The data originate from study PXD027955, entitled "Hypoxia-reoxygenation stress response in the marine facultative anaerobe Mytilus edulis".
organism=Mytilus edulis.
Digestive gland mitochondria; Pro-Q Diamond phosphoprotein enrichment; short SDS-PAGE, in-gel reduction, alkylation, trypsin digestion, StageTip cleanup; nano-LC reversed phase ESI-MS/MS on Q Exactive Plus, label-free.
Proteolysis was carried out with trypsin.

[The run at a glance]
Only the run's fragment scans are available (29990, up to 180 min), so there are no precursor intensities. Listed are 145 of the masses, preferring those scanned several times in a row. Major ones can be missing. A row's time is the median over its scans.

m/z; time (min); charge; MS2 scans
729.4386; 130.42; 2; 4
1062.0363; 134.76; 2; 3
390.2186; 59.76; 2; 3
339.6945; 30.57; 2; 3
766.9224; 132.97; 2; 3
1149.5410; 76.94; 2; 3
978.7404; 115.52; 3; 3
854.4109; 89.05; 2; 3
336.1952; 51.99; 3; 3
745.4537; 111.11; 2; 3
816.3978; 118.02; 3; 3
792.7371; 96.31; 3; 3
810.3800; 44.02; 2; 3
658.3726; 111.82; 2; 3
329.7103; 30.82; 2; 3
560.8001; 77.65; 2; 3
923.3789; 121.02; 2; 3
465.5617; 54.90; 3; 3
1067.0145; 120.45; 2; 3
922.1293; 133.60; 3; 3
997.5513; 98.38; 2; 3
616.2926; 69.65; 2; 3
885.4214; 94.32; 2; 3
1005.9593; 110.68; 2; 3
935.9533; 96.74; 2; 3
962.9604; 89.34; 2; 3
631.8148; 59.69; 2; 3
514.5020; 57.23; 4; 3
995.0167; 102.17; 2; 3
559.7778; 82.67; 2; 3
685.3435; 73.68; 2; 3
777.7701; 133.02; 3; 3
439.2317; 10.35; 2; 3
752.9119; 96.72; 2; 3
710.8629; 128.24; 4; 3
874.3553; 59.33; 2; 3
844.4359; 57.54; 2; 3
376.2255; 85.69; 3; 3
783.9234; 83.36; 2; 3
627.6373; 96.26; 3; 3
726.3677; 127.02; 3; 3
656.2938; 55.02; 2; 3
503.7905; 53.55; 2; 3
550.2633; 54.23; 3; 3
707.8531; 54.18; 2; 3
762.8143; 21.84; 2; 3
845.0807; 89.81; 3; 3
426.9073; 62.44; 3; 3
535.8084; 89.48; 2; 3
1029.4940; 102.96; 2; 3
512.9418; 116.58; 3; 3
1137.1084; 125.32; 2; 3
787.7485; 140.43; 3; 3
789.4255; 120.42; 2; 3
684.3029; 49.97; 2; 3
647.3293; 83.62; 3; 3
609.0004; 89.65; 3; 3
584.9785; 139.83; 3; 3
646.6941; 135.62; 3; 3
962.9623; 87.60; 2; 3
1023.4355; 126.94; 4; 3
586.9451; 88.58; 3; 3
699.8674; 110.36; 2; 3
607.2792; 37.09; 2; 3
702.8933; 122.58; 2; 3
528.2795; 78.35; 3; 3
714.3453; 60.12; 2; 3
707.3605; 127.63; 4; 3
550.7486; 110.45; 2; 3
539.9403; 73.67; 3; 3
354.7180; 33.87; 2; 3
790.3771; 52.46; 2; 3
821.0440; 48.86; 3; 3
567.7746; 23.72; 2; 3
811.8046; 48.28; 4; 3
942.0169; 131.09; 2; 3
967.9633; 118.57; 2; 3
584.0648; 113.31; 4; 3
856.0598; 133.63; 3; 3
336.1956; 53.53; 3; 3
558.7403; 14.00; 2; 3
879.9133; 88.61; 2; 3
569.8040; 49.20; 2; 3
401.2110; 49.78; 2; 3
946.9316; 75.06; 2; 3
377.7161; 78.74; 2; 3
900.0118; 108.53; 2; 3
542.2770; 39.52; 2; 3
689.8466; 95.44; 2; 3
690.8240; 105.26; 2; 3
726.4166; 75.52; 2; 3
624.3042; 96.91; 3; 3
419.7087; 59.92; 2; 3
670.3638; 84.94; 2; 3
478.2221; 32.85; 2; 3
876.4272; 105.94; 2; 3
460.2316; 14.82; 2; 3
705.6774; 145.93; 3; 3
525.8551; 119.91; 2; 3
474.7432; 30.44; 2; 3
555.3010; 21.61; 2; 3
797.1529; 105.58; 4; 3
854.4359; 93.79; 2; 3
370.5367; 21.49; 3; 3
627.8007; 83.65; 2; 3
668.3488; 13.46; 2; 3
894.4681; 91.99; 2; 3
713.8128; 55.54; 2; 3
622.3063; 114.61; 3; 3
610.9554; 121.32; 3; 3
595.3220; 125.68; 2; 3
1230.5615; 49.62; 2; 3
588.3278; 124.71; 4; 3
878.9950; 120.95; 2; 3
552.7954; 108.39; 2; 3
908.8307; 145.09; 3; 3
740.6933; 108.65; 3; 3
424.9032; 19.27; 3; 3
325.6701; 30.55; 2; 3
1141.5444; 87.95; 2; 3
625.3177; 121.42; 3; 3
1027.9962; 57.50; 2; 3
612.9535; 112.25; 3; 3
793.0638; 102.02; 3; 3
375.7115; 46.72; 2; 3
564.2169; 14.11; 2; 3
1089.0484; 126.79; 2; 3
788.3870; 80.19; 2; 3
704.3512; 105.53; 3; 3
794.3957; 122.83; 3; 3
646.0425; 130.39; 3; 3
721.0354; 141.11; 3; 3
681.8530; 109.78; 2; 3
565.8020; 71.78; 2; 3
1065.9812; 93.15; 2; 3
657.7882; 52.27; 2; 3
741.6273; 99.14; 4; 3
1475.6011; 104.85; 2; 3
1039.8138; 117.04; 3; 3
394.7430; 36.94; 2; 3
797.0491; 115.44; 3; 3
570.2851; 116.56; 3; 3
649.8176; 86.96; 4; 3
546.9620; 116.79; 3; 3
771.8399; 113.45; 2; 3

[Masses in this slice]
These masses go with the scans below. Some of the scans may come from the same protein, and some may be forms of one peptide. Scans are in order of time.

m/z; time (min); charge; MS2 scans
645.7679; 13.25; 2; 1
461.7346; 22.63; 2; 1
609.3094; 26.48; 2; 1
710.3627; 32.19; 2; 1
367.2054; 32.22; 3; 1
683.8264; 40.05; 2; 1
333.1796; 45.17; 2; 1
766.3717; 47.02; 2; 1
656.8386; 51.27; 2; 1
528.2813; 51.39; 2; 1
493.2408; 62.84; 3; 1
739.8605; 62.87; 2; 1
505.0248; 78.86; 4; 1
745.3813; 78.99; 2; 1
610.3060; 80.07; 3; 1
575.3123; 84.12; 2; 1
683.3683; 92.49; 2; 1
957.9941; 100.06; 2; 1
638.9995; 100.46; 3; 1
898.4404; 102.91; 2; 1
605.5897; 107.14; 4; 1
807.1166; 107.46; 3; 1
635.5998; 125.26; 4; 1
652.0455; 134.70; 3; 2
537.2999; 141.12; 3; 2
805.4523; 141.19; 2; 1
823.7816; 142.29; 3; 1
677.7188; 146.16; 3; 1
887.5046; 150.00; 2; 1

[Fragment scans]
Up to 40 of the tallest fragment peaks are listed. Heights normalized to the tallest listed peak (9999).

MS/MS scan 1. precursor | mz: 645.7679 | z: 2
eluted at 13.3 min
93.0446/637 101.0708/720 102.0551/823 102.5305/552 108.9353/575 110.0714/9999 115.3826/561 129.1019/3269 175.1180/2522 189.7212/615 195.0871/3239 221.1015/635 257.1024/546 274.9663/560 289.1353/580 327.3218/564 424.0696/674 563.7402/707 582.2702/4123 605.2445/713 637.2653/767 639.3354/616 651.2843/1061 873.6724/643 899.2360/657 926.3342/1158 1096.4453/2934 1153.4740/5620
Leading candidate: HGGIC(+57.02)DC(+71.04)QSSR
Certainty: 0.70
Could also be: nothing close
From: Mitochondrial-processing peptidase subunit alpha (MEDL_49388, A0A8S3U0A7), if the peptide is right
Peak identities: Imm-Q at 101.07; Imm-H at 110.07; y1 at 175.12; b2 at 195.09; y5 at 651.28; y7 at 926.33; y9 at 1096.45; y10 at 1153.47

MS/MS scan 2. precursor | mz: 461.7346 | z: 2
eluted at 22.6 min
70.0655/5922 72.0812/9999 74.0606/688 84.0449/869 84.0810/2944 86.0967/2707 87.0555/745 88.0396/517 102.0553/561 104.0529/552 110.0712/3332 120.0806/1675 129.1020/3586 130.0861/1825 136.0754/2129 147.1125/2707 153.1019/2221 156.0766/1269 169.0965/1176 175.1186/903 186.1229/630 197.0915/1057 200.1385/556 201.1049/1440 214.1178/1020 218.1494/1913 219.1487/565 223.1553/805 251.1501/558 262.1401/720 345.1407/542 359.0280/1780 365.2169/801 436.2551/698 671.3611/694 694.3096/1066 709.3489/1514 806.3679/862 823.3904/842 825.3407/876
Leading candidate: VNSGEAFAK
Certainty: 0.99
Could also be: nothing close
From: Peroxiredoxin-5 (MEDL_38840, A0A8S3T2U7)
Peak identities: Imm-V at 72.08; Imm-E-H2O at 84.04; Imm-K-NH3 at 84.08; Imm-N at 87.06; Imm-E at 102.06; Imm-F at 120.08; y1-H2O at 129.10; y1-NH3 at 130.09; y1 at 147.11; a2 at 186.12; b2-NH3 at 197.09; y2-H2O at 200.14; b2 at 214.12; y2 at 218.15; int. SGEA at 345.14; y3 at 365.22; y4 at 436.26; y7 at 709.35; y8-NH3 at 806.37; y8 at 823.39

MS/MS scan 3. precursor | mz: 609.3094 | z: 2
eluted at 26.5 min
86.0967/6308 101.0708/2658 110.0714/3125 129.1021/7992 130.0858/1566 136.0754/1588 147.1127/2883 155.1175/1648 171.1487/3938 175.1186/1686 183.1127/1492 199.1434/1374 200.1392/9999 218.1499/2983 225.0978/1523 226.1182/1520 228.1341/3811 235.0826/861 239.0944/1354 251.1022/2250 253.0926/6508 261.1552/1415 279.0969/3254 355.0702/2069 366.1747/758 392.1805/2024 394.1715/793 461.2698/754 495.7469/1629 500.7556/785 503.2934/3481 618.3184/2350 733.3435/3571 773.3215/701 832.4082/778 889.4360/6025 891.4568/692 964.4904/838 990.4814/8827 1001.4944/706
Leading candidate: NLTGVDDERAK
Certainty: 0.99
Could also be: nothing close
From: SHP1 (MEDL_49319, A0A8S3TZW6)
Peak identities: Imm-L/I at 86.10; y1-H2O at 129.10; y1-NH3 at 130.09; y1 at 147.11; a2 at 200.14; y2 at 218.15; b2 at 228.13; y9++ at 495.75; y4 at 503.29; y5 at 618.32; y6 at 733.34; y7 at 832.41; y8 at 889.44; y9 at 990.48

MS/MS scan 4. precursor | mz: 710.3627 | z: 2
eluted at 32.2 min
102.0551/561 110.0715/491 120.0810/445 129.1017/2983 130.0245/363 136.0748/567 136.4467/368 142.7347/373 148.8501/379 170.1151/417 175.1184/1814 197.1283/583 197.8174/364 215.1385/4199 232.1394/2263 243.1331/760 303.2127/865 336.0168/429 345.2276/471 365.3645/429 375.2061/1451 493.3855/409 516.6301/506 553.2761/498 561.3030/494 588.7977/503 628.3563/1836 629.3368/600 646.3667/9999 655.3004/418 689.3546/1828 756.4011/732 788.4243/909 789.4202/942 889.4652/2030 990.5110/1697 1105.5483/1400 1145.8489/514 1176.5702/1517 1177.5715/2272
Leading candidate: ELADTTVQEEKR with an M+1 precursor
Certainty: 0.99
Could also be: nothing close
From: Protein FAM91A1 (MEDL_24876, A0A8S3RWP4)
Peak identities: a1 at 102.06; y1 at 175.12; a2 at 215.14; b2 at 243.13; y2 at 303.21; y9++ at 553.28; y4 at 561.30; y10++ at 588.80; y5 at 689.35; y6 at 788.42; y7 at 889.47; y8 at 990.51; y9 at 1105.55; y10 at 1176.57; y10 M+1 at 1177.57

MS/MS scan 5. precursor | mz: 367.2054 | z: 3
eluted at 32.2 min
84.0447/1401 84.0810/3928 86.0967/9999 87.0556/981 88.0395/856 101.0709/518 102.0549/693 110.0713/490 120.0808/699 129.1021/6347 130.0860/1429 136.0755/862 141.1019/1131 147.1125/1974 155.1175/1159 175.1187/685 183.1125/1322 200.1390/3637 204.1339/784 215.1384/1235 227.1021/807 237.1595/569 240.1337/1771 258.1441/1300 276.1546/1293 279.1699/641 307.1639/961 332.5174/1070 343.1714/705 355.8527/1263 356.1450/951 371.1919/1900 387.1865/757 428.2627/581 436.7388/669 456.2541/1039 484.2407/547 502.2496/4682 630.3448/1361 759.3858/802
Leading candidate: NLLEKPEEK
Certainty: 0.99
Could also be: nothing close
From: V-type proton ATPase subunit H (MEDL_20398, A0A8S3RBV9)
Peak identities: Imm-E-H2O at 84.04; Imm-K-NH3 at 84.08; Imm-L/I at 86.10; a1 at 87.06; Imm-E at 102.05; y1-H2O at 129.10; y1-NH3 at 130.09; y1 at 147.11; a2 at 200.14; int. PE at 227.10; y2-H2O at 258.14; y2 at 276.15; y5-NH3++ at 307.16; int. PEE at 356.15; y6-H2O++ at 371.19; y3-H2O at 387.19; y7++ at 436.74; y4-H2O at 484.24; y4 at 502.25; y5 at 630.34; y6 at 759.39

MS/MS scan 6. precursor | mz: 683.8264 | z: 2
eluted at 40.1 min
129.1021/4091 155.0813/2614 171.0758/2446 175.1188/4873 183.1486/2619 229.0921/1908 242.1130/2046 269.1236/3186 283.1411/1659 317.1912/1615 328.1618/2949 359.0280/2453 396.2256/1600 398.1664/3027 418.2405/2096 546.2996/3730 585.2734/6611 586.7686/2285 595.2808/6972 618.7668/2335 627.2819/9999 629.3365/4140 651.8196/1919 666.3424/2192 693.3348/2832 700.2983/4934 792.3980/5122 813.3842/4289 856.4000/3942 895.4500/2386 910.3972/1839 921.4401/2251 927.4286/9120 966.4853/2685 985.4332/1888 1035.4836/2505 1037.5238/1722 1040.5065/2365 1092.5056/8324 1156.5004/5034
Leading candidate: LPGNEYM(+15.99)QTAAR
Certainty: 0.99
Could also be: nothing close
From: V-type proton ATPase subunit H (MEDL_20398, A0A8S3RBV9)
Peak identities: y1 at 175.12; a2 at 183.15; int. PGN at 269.12; y3 at 317.19; int. PGNE at 398.17; y4 at 418.24; y5 at 546.30; y11-CH4SO++ at 595.28; y11-NH3++ at 618.77; y11++ at 627.28; y6-CH4SO at 629.34; y6 at 693.33; y7-CH4SO at 792.40; y7 at 856.40; y8-CH4SO at 921.44; y8 at 985.43; y9-CH4SO at 1035.48; y10-CH4SO at 1092.51; y10 at 1156.50

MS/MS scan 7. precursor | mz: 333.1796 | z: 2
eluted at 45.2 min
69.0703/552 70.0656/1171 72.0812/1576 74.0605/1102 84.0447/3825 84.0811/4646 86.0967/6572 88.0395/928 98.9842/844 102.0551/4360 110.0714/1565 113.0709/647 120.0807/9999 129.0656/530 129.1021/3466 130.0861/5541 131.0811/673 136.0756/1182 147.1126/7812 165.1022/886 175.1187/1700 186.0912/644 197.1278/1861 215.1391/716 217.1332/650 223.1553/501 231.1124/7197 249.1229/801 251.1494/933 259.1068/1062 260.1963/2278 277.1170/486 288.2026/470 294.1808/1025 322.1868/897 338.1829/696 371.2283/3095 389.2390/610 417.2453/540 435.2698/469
Leading candidate: no confident match

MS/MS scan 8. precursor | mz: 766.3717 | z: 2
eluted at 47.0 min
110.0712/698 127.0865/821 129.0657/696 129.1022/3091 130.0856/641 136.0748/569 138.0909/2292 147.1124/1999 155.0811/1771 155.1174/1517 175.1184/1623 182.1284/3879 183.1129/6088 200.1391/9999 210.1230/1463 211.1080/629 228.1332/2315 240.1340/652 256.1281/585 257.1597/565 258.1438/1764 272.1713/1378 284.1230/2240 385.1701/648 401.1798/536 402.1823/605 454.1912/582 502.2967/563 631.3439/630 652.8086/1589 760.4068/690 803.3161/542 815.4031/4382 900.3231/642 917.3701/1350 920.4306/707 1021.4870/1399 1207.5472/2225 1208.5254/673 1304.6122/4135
Leading candidate: none found

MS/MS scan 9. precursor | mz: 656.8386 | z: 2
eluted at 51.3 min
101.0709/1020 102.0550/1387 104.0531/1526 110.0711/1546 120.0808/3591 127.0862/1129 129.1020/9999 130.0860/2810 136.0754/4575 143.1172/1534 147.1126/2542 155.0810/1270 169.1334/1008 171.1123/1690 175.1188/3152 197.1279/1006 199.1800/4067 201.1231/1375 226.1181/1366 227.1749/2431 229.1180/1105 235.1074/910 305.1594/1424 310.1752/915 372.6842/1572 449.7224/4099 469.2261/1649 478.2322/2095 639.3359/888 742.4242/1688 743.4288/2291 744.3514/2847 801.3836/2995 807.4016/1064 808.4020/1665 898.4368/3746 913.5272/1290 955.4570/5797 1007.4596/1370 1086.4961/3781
Leading candidate: LLMGPGPSNSSPR
Certainty: 0.99
Could also be: nothing close
From: AGXT (MEDL_35638, A0A8S3SLZ8)
Peak identities: Imm-M at 104.05; int. GP-CO at 127.09; int. GP at 155.08; y1 at 175.12; a2 at 199.18; b2 at 227.17; y7++ at 372.68; y9++ at 449.72; y10-H2O++ at 469.23; y10++ at 478.23; y8 at 801.38; y9 at 898.44; y10 at 955.46; y11 at 1086.50

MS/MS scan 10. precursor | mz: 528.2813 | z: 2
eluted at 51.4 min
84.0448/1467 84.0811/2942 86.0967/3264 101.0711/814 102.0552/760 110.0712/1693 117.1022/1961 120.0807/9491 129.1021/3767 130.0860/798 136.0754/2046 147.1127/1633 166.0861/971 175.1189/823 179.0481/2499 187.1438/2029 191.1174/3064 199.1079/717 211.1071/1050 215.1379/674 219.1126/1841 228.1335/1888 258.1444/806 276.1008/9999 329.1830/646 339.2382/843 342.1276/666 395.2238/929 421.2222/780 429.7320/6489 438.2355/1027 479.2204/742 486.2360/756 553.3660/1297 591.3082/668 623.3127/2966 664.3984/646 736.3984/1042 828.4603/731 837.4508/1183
Leading candidate: FATIANYQK
Certainty: 0.99
Could also be: nothing close
From: SHP1 (MEDL_49319, A0A8S3TZW6)
Peak identities: Imm-Q-NH3 at 84.04; Imm-K-NH3 at 84.08; Imm-L/I at 86.10; Imm-Q at 101.07; Imm-F at 120.08; y1-H2O at 129.10; y1-NH3 at 130.09; Imm-Y at 136.08; y1 at 147.11; a2 at 191.12; b2 at 219.11; y2-NH3 at 258.14; y3 at 438.24; y5 at 623.31; y6 at 736.40; y7 at 837.45

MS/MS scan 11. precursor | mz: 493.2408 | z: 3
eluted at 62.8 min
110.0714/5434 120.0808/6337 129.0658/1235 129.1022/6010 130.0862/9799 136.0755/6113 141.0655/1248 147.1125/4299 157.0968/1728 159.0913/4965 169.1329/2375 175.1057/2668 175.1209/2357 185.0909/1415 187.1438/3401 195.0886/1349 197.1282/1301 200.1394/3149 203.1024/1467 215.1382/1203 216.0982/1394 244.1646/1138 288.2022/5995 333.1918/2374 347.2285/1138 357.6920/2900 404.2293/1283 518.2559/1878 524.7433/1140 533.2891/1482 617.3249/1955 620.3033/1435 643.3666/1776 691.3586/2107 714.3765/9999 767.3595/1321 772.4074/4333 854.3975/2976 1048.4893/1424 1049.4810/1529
Leading candidate: TTNIGHSFSEAWK
Certainty: 0.99
Could also be: nothing close
From: MFSD5 (MEDL_19475, A0A8S3RF03)
Peak identities: Imm-H at 110.07; Imm-F at 120.08; y1-H2O at 129.10; y1-NH3 at 130.09; y1 at 147.11; Imm-W at 159.09; a2 at 175.11; b2-H2O at 185.09; int. GH at 195.09; b2 at 203.10; int. TN at 216.10; y2 at 333.19; y3 at 404.23; y9++ at 524.74; y5 at 620.30; y7 at 854.40; y9 at 1048.49

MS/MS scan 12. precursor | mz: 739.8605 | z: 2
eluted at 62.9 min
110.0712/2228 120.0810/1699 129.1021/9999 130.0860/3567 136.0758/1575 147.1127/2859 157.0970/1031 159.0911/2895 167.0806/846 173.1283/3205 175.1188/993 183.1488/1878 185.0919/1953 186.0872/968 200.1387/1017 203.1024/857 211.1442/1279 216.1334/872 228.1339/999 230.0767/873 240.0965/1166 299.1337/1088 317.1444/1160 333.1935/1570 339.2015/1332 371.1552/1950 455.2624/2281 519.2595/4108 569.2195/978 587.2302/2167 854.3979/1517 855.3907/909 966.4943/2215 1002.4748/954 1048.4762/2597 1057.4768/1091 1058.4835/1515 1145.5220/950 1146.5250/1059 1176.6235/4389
Leading candidate: TTNIGHSFSEAWK with an M+1 precursor
Certainty: 0.99
Could also be: nothing close
From: MFSD5 (MEDL_19475, A0A8S3RF03)
Peak identities: Imm-H at 110.07; Imm-F at 120.08; y1-H2O at 129.10; y1-NH3 at 130.09; y1 at 147.11; Imm-W at 159.09; b2-H2O at 185.09; b2 at 203.10; b3-H2O at 299.13; b3 at 317.14; y2 at 333.19; y7 at 854.40; y9 at 1048.48; b11 at 1145.52; b11 M+1 at 1146.53

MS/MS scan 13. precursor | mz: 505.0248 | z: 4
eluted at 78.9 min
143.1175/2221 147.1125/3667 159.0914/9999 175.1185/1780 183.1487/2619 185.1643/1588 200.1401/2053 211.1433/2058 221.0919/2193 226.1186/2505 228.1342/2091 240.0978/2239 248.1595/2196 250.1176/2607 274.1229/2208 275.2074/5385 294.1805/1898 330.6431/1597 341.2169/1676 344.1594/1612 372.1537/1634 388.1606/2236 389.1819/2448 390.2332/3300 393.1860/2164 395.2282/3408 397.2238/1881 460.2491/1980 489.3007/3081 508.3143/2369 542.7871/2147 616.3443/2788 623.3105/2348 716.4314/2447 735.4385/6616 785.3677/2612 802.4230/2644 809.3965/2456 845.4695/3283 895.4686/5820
Leading candidate: NYKPIWLEQENLVDKK
Certainty: 0.99
Could also be: nothing close
From: Mitochondrial-processing peptidase subunit alpha (MEDL_49388, A0A8S3U0A7)
Peak identities: y1 at 147.11; Imm-W at 159.09; a2 at 250.12; y2 at 275.21; int. QEN at 372.15; b3-NH3 at 389.18; y3 at 390.23; int. PIW at 397.22; y4 at 489.30; y9-H2O++ at 542.79; b5 at 616.34; y6 at 716.43; b6 at 802.42; y7 at 845.47
Probably co-isolated: LC(+57.02)NILFTK (2+, m/z 504.78): y2 at 248.16; b2 at 274.12; y3 at 395.23; y4 at 508.31; y6 at 735.44; y7 at 895.47

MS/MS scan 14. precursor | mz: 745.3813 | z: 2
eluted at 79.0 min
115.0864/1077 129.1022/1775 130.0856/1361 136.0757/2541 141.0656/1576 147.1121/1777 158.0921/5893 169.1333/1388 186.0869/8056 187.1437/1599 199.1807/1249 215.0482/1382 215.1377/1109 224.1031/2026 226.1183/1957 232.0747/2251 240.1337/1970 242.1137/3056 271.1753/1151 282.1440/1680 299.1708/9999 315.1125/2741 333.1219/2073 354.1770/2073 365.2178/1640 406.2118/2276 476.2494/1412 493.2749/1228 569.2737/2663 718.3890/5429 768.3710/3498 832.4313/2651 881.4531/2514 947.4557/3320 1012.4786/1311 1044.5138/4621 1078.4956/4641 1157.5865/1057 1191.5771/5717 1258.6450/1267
Leading candidate: NAILMDNPQQFAK
Certainty: 0.90
Could also be: nothing close
From: V-type proton ATPase subunit H (MEDL_20398, A0A8S3RBV9)
Peak identities: y1-H2O at 129.10; y1-NH3 at 130.09; y1 at 147.11; a2 at 158.09; b2 at 186.09; int. PQ at 226.12; a3 at 271.18; b3-NH3 at 282.14; b3 at 299.17; int. PQQ at 354.18; y3 at 365.22; y4-NH3 at 476.25; y4 at 493.27; y6 at 718.39; y7 at 832.43; y8 at 947.46; y9 at 1078.50; y10 at 1191.58

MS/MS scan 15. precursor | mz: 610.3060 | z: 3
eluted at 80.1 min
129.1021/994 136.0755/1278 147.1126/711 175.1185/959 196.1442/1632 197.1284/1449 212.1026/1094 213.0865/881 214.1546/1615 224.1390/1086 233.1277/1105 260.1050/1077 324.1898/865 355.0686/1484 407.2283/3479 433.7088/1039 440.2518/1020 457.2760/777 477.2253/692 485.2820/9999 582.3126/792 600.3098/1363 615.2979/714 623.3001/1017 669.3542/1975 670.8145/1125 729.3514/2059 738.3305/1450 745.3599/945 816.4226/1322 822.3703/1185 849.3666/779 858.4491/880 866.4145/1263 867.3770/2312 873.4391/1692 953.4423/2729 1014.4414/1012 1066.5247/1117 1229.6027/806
Leading candidate: QLVMQYLSHEDPNVR
Certainty: 0.99
Could also be: nothing close
From: V-type proton ATPase subunit H (MEDL_20398, A0A8S3RBV9)
Peak identities: Imm-Y at 136.08; y1 at 175.12; int. PN at 212.10; int. DP at 213.09; a2 at 214.15; b2-H2O at 224.14; int. MQ at 260.11; b3-NH3 at 324.19; y7++ at 433.71; y8++ at 477.23; y4 at 485.28; b10++ at 615.30; y11-NH3++ at 670.81; y6 at 729.35; b7-H2O at 858.45; y7 at 866.41; y8 at 953.44; y9 at 1066.52; b10 at 1229.60

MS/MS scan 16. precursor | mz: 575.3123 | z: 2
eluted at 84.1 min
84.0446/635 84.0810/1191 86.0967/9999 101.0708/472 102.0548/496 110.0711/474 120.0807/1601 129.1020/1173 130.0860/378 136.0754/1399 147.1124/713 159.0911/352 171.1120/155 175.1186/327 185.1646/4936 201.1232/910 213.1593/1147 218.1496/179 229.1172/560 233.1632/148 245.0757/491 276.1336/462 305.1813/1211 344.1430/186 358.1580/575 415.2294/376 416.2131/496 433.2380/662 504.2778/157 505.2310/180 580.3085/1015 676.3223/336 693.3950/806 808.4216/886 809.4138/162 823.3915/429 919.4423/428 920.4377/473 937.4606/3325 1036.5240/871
Leading candidate: IVEDLFQSAK
Certainty: 0.99
Could also be: nothing close
From: SHP1 (MEDL_49319, A0A8S3TZW6)
Peak identities: Imm-E-H2O at 84.04; Imm-K-NH3 at 84.08; Imm-L/I at 86.10; Imm-Q at 101.07; Imm-E at 102.05; Imm-F at 120.08; y1-H2O at 129.10; y1-NH3 at 130.09; y1 at 147.11; a2 at 185.16; y2-NH3 at 201.12; b2 at 213.16; y2 at 218.15; int. VE at 229.12; int. ED at 245.08; int. FQ at 276.13; y3 at 305.18; int. VED at 344.14; int. EDL at 358.16; y4-H2O at 415.23; y4-NH3 at 416.21; y4 at 433.24; int. EDLF at 505.23; y5 at 580.31; y6 at 693.40; y7 at 808.42; y8-H2O at 919.44; y8-NH3 at 920.44; y8 at 937.46; y9 at 1036.52

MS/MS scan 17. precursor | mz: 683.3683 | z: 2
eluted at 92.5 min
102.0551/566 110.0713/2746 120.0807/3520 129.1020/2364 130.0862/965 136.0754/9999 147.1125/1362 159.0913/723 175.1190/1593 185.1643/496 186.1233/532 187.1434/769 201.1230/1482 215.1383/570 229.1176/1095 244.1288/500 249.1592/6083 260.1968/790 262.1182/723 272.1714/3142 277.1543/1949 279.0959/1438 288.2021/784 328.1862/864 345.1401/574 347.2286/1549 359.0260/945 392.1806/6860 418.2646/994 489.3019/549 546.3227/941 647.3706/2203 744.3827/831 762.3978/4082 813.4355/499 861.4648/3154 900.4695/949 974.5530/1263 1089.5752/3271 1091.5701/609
Leading candidate: LYDLVDTGAASIK
Certainty: 0.99
Could also be: nothing close
From: Armadillo repeat-containing domain-containing protein (MEDL_34993, A0A8S3SIK3)
Peak identities: y1-H2O at 129.10; y1-NH3 at 130.09; Imm-Y at 136.08; y1 at 147.11; int. SI at 201.12; int. DL at 229.12; a2 at 249.16; y2 at 260.20; b2 at 277.15; int. YD at 279.10; int. DLV at 328.19; int. DTGA at 345.14; y3 at 347.23; b3 at 392.18; y4 at 418.26; y5 at 489.30; y6 at 546.32; y7 at 647.37; y8-H2O at 744.38; y8 at 762.40; y9 at 861.46; y10 at 974.55; y11 at 1089.58

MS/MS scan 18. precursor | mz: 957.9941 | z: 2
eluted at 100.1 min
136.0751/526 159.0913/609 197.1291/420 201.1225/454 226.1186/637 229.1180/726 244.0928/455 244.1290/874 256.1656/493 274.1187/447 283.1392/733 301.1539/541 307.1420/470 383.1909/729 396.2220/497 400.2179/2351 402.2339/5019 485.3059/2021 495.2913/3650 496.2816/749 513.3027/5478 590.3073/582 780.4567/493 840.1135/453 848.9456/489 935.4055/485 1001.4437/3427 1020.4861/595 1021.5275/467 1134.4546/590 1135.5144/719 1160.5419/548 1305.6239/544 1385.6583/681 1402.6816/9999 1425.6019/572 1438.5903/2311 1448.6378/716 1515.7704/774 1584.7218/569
Leading candidate: VGDKLPAVDLFENDPGTK
Certainty: 0.90
Could also be: nothing close
From: Peroxiredoxin-5 (MEDL_38840, A0A8S3T2U7)
Peak identities: int. DL-CO at 201.12; int. DL at 229.12; int. EN at 244.09; a3 at 244.13; b4-NH3 at 383.19; b4 at 400.22; y4 at 402.23; a5 at 485.31; b5-H2O at 495.29; b5-NH3 at 496.28; b5 at 513.30; b8 at 780.46; y9 at 1020.49; y10 at 1135.51; y12 at 1305.62; y13-NH3 at 1385.66; y13 at 1402.68; y14 at 1515.77

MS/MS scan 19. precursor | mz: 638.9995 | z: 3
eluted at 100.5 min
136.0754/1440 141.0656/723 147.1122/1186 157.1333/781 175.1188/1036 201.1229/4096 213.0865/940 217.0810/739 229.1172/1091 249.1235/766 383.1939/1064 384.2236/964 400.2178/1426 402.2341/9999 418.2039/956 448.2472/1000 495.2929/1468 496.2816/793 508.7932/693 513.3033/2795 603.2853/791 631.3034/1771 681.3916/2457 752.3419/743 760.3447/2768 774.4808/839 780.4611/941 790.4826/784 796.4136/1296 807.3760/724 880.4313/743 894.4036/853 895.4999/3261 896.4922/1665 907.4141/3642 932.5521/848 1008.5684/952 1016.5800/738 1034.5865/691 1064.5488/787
Same neutral mass as scan 18, in a different charge state and at about the same time. The peaks in common include that scan's b4, b5, b8 and y4.
Leading candidate: VGDKLPAVDLFENDPGTK
Certainty: 0.99
Could also be: nothing close
From: Peroxiredoxin-5 (MEDL_38840, A0A8S3T2U7)
Peak identities: y1 at 147.11; int. DL-CO at 201.12; int. DP at 213.09; int. DL at 229.12; b4-NH3 at 383.19; y4-H2O at 384.22; b4 at 400.22; y4 at 402.23; b9++ at 448.25; b5-H2O at 495.29; b5 at 513.30; y6 at 631.30; b7 at 681.39; y7 at 760.34; b8 at 780.46; y8 at 907.41; b10 at 1008.57

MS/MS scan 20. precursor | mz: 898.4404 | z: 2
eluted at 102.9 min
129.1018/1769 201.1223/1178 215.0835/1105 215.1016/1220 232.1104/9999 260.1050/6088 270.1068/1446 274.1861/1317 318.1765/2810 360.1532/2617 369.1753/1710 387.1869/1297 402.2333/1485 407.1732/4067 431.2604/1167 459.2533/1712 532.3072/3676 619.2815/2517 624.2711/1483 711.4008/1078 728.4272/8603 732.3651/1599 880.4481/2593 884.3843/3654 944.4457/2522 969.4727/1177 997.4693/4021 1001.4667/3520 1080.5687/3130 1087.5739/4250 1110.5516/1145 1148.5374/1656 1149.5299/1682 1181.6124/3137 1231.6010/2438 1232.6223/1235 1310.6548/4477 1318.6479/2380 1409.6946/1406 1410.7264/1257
Leading candidate: C(+57.02)VFASGSPFDPVTINGK
Certainty: 0.99
Could also be: nothing close
From: E1.1.1.40 (MEDL_27420, A0A8S3RWZ8)
Peak identities: y1-H2O at 129.10; int. VT at 201.12; a2 at 232.11; b2 at 260.11; y3 at 318.18; int. PFD at 360.15; b3 at 407.17; y4 at 431.26; y5 at 532.31; y7-NH3 at 711.40; y7 at 728.43; y10 at 1087.57; y13 at 1318.65

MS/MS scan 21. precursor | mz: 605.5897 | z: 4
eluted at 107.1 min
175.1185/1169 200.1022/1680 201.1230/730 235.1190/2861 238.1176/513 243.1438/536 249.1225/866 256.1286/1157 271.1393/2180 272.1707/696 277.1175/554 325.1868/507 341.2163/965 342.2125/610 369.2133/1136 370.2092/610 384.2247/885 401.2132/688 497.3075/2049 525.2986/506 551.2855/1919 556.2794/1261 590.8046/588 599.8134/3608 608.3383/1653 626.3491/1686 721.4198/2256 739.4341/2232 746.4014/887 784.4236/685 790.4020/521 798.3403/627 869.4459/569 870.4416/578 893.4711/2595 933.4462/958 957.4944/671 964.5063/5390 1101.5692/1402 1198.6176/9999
Leading candidate: EIKPSAIIGAAAVPHAFTEEIVR
Certainty: 0.90
Could also be: nothing close
From: E1.1.1.40 (MEDL_27420, A0A8S3RWZ8)
Peak identities: y1 at 175.12; int. GAA at 200.10; int. PH at 235.12; int. PSA-H2O at 238.12; int. FT at 249.12; int. PSA at 256.13; int. GAAA at 271.14; int. PSAI at 369.21; int. KPSA at 384.22; y9++ at 551.29; y10-H2O++ at 590.80; y10++ at 599.81; b6-H2O at 608.34; b6 at 626.35; b7-H2O at 721.42; b7 at 739.43; y6 at 746.40; y7 at 893.47; y8 at 964.51; y9 at 1101.57; y10 at 1198.62

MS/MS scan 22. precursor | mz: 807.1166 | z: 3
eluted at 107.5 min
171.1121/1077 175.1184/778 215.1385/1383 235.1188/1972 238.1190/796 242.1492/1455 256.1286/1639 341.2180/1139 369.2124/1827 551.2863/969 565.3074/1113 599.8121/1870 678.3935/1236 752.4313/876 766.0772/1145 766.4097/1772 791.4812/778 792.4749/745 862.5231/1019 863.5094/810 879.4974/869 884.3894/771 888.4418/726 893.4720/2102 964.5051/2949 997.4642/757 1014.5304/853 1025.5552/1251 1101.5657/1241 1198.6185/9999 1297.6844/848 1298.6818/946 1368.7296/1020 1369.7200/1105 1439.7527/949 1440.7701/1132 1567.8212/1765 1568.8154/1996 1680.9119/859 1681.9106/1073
The same neutral mass as scan 21, in a different charge state and at about the same time. Recurring here: scan 21's y1, y7, y8, y9, y9++, y10 and y10++.
Leading candidate: EIKPSAIIGAAAVPHAFTEEIVR
Certainty: 0.90
Could also be: nothing close
From: E1.1.1.40 (MEDL_27420, A0A8S3RWZ8)
Peak identities: int. IG at 171.11; y1 at 175.12; a2 at 215.14; int. PH at 235.12; int. PSA-H2O at 238.12; int. IGA at 242.15; int. PSA at 256.13; int. PSAI at 369.21; y9++ at 551.29; y10++ at 599.81; y7 at 893.47; y8 at 964.51; y9 at 1101.57; y10 at 1198.62; y11 at 1297.68; y11 M+1 at 1298.68; y12 at 1368.73; y13 at 1439.75; y15 at 1567.82; y15 M+1 at 1568.82; y16 at 1680.91; y16 M+1 at 1681.91

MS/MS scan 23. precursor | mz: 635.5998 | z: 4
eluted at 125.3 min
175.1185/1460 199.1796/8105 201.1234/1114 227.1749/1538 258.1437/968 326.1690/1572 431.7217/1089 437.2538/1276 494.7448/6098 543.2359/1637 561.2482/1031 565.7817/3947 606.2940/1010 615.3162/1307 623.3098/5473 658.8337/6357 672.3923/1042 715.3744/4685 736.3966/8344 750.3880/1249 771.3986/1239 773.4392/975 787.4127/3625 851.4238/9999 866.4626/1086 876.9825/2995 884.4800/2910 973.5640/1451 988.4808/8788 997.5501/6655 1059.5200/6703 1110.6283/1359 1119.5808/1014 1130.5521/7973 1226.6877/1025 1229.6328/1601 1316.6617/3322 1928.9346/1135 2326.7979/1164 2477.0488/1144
Leading candidate: LLETSKDPLILSVAAHDLGEYVR
Certainty: 0.99
Could also be: nothing close
From: V-type proton ATPase subunit H (MEDL_20398, A0A8S3RBV9)
Peak identities: y1 at 175.12; a2 at 199.18; int. LS at 201.12; b2 at 227.17; int. SVA at 258.14; int. DPL at 326.17; y3 at 437.25; y8++ at 494.74; y10++ at 565.78; y5-NH3 at 606.29; y11++ at 615.32; y5 at 623.31; y12++ at 658.83; b6 at 672.39; y13++ at 715.37; y6 at 736.40; b7 at 787.41; y7 at 851.42; b8-H2O at 866.46; y16++ at 876.98; b8 at 884.48; y8 at 988.48; b9 at 997.55; y9 at 1059.52; b10 at 1110.63; y10 at 1130.55; y11 at 1229.63; y12 at 1316.66

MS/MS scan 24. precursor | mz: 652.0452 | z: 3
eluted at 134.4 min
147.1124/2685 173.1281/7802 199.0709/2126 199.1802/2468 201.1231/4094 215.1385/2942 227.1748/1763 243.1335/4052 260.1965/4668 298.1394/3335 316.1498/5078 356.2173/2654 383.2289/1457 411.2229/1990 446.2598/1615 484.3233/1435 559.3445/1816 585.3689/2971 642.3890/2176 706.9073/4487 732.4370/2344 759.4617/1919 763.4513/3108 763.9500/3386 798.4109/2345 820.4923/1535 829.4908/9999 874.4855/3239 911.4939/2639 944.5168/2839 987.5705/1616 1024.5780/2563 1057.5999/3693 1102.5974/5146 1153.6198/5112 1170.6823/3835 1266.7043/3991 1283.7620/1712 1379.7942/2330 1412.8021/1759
Leading candidate: ALELEATSPIVPFTVIPR with an M+1 precursor
Certainty: 0.60
Could also be: SNRALLEEVLRLQGDLK (confidence 0.05)
More than one sequence is compatible with the scan.
From: TTC7 (MEDL_64937, A0A8S3VAK3), if the peptide is right
Peak identities (top candidate): y4 at 484.32; y5 at 585.37; y6 at 732.44; y7 at 829.49; y13-H2O at 1379.79

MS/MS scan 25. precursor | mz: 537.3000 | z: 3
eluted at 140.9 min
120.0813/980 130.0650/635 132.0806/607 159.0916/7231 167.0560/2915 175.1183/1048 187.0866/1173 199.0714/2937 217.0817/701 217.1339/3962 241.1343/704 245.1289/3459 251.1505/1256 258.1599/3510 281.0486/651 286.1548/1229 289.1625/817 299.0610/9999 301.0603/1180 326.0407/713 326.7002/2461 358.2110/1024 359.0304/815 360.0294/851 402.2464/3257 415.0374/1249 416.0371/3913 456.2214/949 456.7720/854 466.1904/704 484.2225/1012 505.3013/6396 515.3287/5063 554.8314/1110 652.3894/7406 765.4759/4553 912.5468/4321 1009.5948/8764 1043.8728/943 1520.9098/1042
Leading candidate: ESVWVPFLHLLNR
Certainty: 0.99
Could also be: nothing close
From: V-type proton ATPase subunit H (MEDL_20398, A0A8S3RBV9)
Peak identities: Imm-F at 120.08; Imm-W at 159.09; y1 at 175.12; b2-H2O at 199.07; b2 at 217.08; int. PF-CO at 217.13; int. PF at 245.13; int. LH at 251.15; int. VW-CO at 258.16; int. VW at 286.15; y2 at 289.16; y5++ at 326.70; int. PFL at 358.21; y3 at 402.25; y7++ at 456.77; b4-H2O at 484.22; y8++ at 505.30; y4 at 515.33; y9++ at 554.83; y5 at 652.39; y6 at 765.48; y7 at 912.55; y8 at 1009.59

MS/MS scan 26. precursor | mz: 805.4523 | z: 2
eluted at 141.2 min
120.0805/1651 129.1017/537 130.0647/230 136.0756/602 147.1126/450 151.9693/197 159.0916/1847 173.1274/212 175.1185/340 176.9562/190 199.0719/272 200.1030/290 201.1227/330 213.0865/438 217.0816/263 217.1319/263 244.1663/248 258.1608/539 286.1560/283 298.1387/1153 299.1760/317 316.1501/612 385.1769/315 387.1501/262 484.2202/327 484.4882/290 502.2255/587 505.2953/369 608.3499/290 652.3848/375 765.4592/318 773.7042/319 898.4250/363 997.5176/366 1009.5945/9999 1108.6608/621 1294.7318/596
The same neutral mass as scan 25, at another charge and at about the same time. Recurring here: that scan's b2, y1, y5, y6, y8 and y8++.
Leading candidate: ESVWVPFLHLLNR
Certainty: 0.90
Could also be: nothing close
From: V-type proton ATPase subunit H (MEDL_20398, A0A8S3RBV9)
Peak identities: Imm-F at 120.08; Imm-W at 159.09; y1 at 175.12; b2-H2O at 199.07; b2 at 217.08; int. VW-CO at 258.16; int. VW at 286.16; b3-H2O at 298.14; b3 at 316.15; b4-H2O at 484.22; b4 at 502.23; y8++ at 505.30; int. PFLHL at 608.35; y5 at 652.38; y6 at 765.46; y8 at 1009.59; y9 at 1108.66; y10 at 1294.73

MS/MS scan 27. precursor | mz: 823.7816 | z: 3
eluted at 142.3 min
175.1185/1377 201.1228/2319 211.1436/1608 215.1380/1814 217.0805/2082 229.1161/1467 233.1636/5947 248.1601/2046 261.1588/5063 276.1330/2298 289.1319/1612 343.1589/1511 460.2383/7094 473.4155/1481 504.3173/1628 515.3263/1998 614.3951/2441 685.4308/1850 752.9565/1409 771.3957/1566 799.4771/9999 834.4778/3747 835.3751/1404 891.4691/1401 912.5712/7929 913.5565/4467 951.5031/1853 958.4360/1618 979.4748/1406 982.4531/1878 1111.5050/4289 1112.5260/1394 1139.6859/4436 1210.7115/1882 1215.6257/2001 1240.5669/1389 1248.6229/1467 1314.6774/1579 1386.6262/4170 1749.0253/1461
Leading candidate: ELTDESLTLQQANLLNAVIVQR with an M+1 precursor
Certainty: 0.80
Could also be: ELTDESLTLQ(+0.98)QANLLNAVIVQR (confidence 0.05); ELTDESLTLQQ(+0.98)ANLLNAVIVQR (confidence 0.05)
Either deamidation, or the instrument picked a heavier isotope.
From: SHP1 (MEDL_49319, A0A8S3TZW6)
Peak identities (top candidate): y1 at 175.12; a2 at 215.14; y4 at 515.33; y5 at 614.40; y6 at 685.43; y7 at 799.48; y8 at 912.57; b10-H2O at 1112.53; y10 at 1139.69; y11 at 1210.71

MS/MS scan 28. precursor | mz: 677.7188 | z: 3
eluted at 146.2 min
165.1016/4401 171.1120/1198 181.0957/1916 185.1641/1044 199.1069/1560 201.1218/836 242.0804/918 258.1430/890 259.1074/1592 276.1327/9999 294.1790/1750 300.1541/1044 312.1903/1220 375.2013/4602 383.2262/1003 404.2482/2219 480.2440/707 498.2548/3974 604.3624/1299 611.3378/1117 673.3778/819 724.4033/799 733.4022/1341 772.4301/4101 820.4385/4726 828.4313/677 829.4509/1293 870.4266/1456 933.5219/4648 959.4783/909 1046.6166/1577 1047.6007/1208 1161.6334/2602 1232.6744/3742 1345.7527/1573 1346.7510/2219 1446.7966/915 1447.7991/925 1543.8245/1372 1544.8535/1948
Leading candidate: FQVIPTLADILSETVKEK
Certainty: 0.99
Could also be: nothing close
From: V-type proton ATPase subunit H (MEDL_20398, A0A8S3RBV9)
Peak identities: int. PT-CO at 171.11; int. PT-H2O at 181.10; int. PT at 199.11; int. LS at 201.12; y2-H2O at 258.14; b2-NH3 at 259.11; b2 at 276.13; int. IPT-H2O at 294.18; int. LAD at 300.15; int. IPT at 312.19; b3 at 375.20; int. PTLA at 383.23; y3 at 404.25; int. PTLAD at 498.25; y5 at 604.36; int. PTLADI at 611.34; y12++ at 673.38; y6 at 733.40; y14++ at 772.43; y7 at 820.44; y8 at 933.52; y9 at 1046.62; y10 at 1161.63; y11 at 1232.67; y12 at 1345.75; y12 M+1 at 1346.75; y13 at 1446.80; y13 M+1 at 1447.80

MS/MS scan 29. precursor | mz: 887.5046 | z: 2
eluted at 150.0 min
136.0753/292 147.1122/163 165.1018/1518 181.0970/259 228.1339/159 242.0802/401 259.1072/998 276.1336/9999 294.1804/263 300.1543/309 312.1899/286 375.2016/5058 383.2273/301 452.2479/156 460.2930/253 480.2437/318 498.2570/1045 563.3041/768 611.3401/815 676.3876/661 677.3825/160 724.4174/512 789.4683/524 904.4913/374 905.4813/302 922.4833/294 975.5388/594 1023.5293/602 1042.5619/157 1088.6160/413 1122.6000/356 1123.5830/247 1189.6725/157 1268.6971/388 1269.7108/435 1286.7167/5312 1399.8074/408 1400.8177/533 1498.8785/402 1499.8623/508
Relative to scan 28, the neutral mass is about 257.14 Da lighter. Recurring here: scan 28's b2 and b3. Shifted by that mass: scan 28's y3 to 147.11 (y1 here), y7 to 563.30 (y5 here), y8 to 676.39 (y6 here), y9 to 789.47 (y7 here), y10 to 904.49 (y8 here).
Leading candidate: FQVIPTLADILSETVK
Certainty: 0.99
Could also be: nothing close
From: V-type proton ATPase subunit H (MEDL_20398, A0A8S3RBV9)
Peak identities: y1 at 147.11; int. QV at 228.13; b2-NH3 at 259.11; b2 at 276.13; int. IPT-H2O at 294.18; int. LAD at 300.15; int. IPT at 312.19; b3 at 375.20; int. PTLA at 383.23; int. PTLAD at 498.26; y5 at 563.30; int. PTLADI at 611.34; y6 at 676.39; y7 at 789.47; y8 at 904.49; y9 at 975.54; y10 at 1088.62; y11 at 1189.67; y12-H2O at 1268.70; y12-H2O M+1 at 1269.71; y12 at 1286.72; y13 at 1399.81; y13 M+1 at 1400.82; y14 at 1498.88

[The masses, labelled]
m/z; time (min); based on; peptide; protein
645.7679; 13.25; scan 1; HGGIC(+57.02)DC(+71.04)QSSR (uncertain); Mitochondrial-processing peptidase subunit alpha (A0A8S3U0A7), if the peptide is right
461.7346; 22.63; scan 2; VNSGEAFAK; Peroxiredoxin-5 (A0A8S3T2U7)
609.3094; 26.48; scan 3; NLTGVDDERAK; SHP1 (A0A8S3TZW6)
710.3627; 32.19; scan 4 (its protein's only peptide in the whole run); ELADTTVQEEKR with an M+1 precursor; Protein FAM91A1 (A0A8S3RWP4) (rests on one peptide)
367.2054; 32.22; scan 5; NLLEKPEEK; V-type proton ATPase subunit H (A0A8S3RBV9)
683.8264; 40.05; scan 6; LPGNEYM(+15.99)QTAAR; V-type proton ATPase subunit H (A0A8S3RBV9)
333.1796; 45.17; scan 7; unknown; -
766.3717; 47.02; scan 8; unknown; -
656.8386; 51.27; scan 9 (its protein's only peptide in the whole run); LLMGPGPSNSSPR; AGXT (A0A8S3SLZ8) (rests on one peptide)
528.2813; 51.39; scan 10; FATIANYQK; SHP1 (A0A8S3TZW6)
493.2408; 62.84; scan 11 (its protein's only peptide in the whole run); TTNIGHSFSEAWK; MFSD5 (A0A8S3RF03) (rests on one peptide)
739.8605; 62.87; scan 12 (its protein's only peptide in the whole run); TTNIGHSFSEAWK with an M+1 precursor; MFSD5 (A0A8S3RF03) (rests on one peptide)
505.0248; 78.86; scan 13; NYKPIWLEQENLVDKK; Mitochondrial-processing peptidase subunit alpha (A0A8S3U0A7)
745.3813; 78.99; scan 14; NAILMDNPQQFAK; V-type proton ATPase subunit H (A0A8S3RBV9)
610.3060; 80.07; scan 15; QLVMQYLSHEDPNVR; V-type proton ATPase subunit H (A0A8S3RBV9)
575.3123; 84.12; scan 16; IVEDLFQSAK; SHP1 (A0A8S3TZW6)
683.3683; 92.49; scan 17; LYDLVDTGAASIK; Armadillo repeat-containing domain-containing protein (A0A8S3SIK3)
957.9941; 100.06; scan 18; VGDKLPAVDLFENDPGTK; Peroxiredoxin-5 (A0A8S3T2U7)
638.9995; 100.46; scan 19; VGDKLPAVDLFENDPGTK; Peroxiredoxin-5 (A0A8S3T2U7)
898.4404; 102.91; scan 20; C(+57.02)VFASGSPFDPVTINGK; E1.1.1.40 (A0A8S3RWZ8)
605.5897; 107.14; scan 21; EIKPSAIIGAAAVPHAFTEEIVR; E1.1.1.40 (A0A8S3RWZ8)
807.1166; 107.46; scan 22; EIKPSAIIGAAAVPHAFTEEIVR; E1.1.1.40 (A0A8S3RWZ8)
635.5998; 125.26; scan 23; LLETSKDPLILSVAAHDLGEYVR; V-type proton ATPase subunit H (A0A8S3RBV9)
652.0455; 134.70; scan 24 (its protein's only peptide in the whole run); ALELEATSPIVPFTVIPR with an M+1 precursor (uncertain); TTC7 (A0A8S3VAK3), if the peptide is right (rests on one peptide)
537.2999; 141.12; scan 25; ESVWVPFLHLLNR; V-type proton ATPase subunit H (A0A8S3RBV9)
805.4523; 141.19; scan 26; ESVWVPFLHLLNR; V-type proton ATPase subunit H (A0A8S3RBV9)
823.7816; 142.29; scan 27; ELTDESLTLQQANLLNAVIVQR with an M+1 precursor (uncertain); SHP1 (A0A8S3TZW6)
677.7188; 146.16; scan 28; FQVIPTLADILSETVKEK; V-type proton ATPase subunit H (A0A8S3RBV9)
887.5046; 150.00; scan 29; FQVIPTLADILSETVK; V-type proton ATPase subunit H (A0A8S3RBV9)

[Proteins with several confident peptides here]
- Scans 2, 18 and 19: 2 peptides of Peroxiredoxin-5 (MEDL_38840, A0A8S3T2U7). These scans cover residues 36-62 of its 190 residues.
- Scans 3, 10, 16 and 27: 4 peptides of SHP1 (MEDL_49319, A0A8S3TZW6). These scans cover residues 12-22, 80-88, 125-134 and 353-374 of its 376 residues.
- Scans 5, 6, 14, 15, 23, 25, 26, 28 and 29: 8 peptides of V-type proton ATPase subunit H (MEDL_20398, A0A8S3RBV9). These scans cover residues 71-83, 113-125, 167-178, 239-256, 267-275, 373-395 and 411-425 of its 464 residues.
- Scans 20, 21 and 22: 2 peptides of E1.1.1.40 (MEDL_27420, A0A8S3RWZ8). These scans cover residues 123-145 and 181-197 of its 319 residues.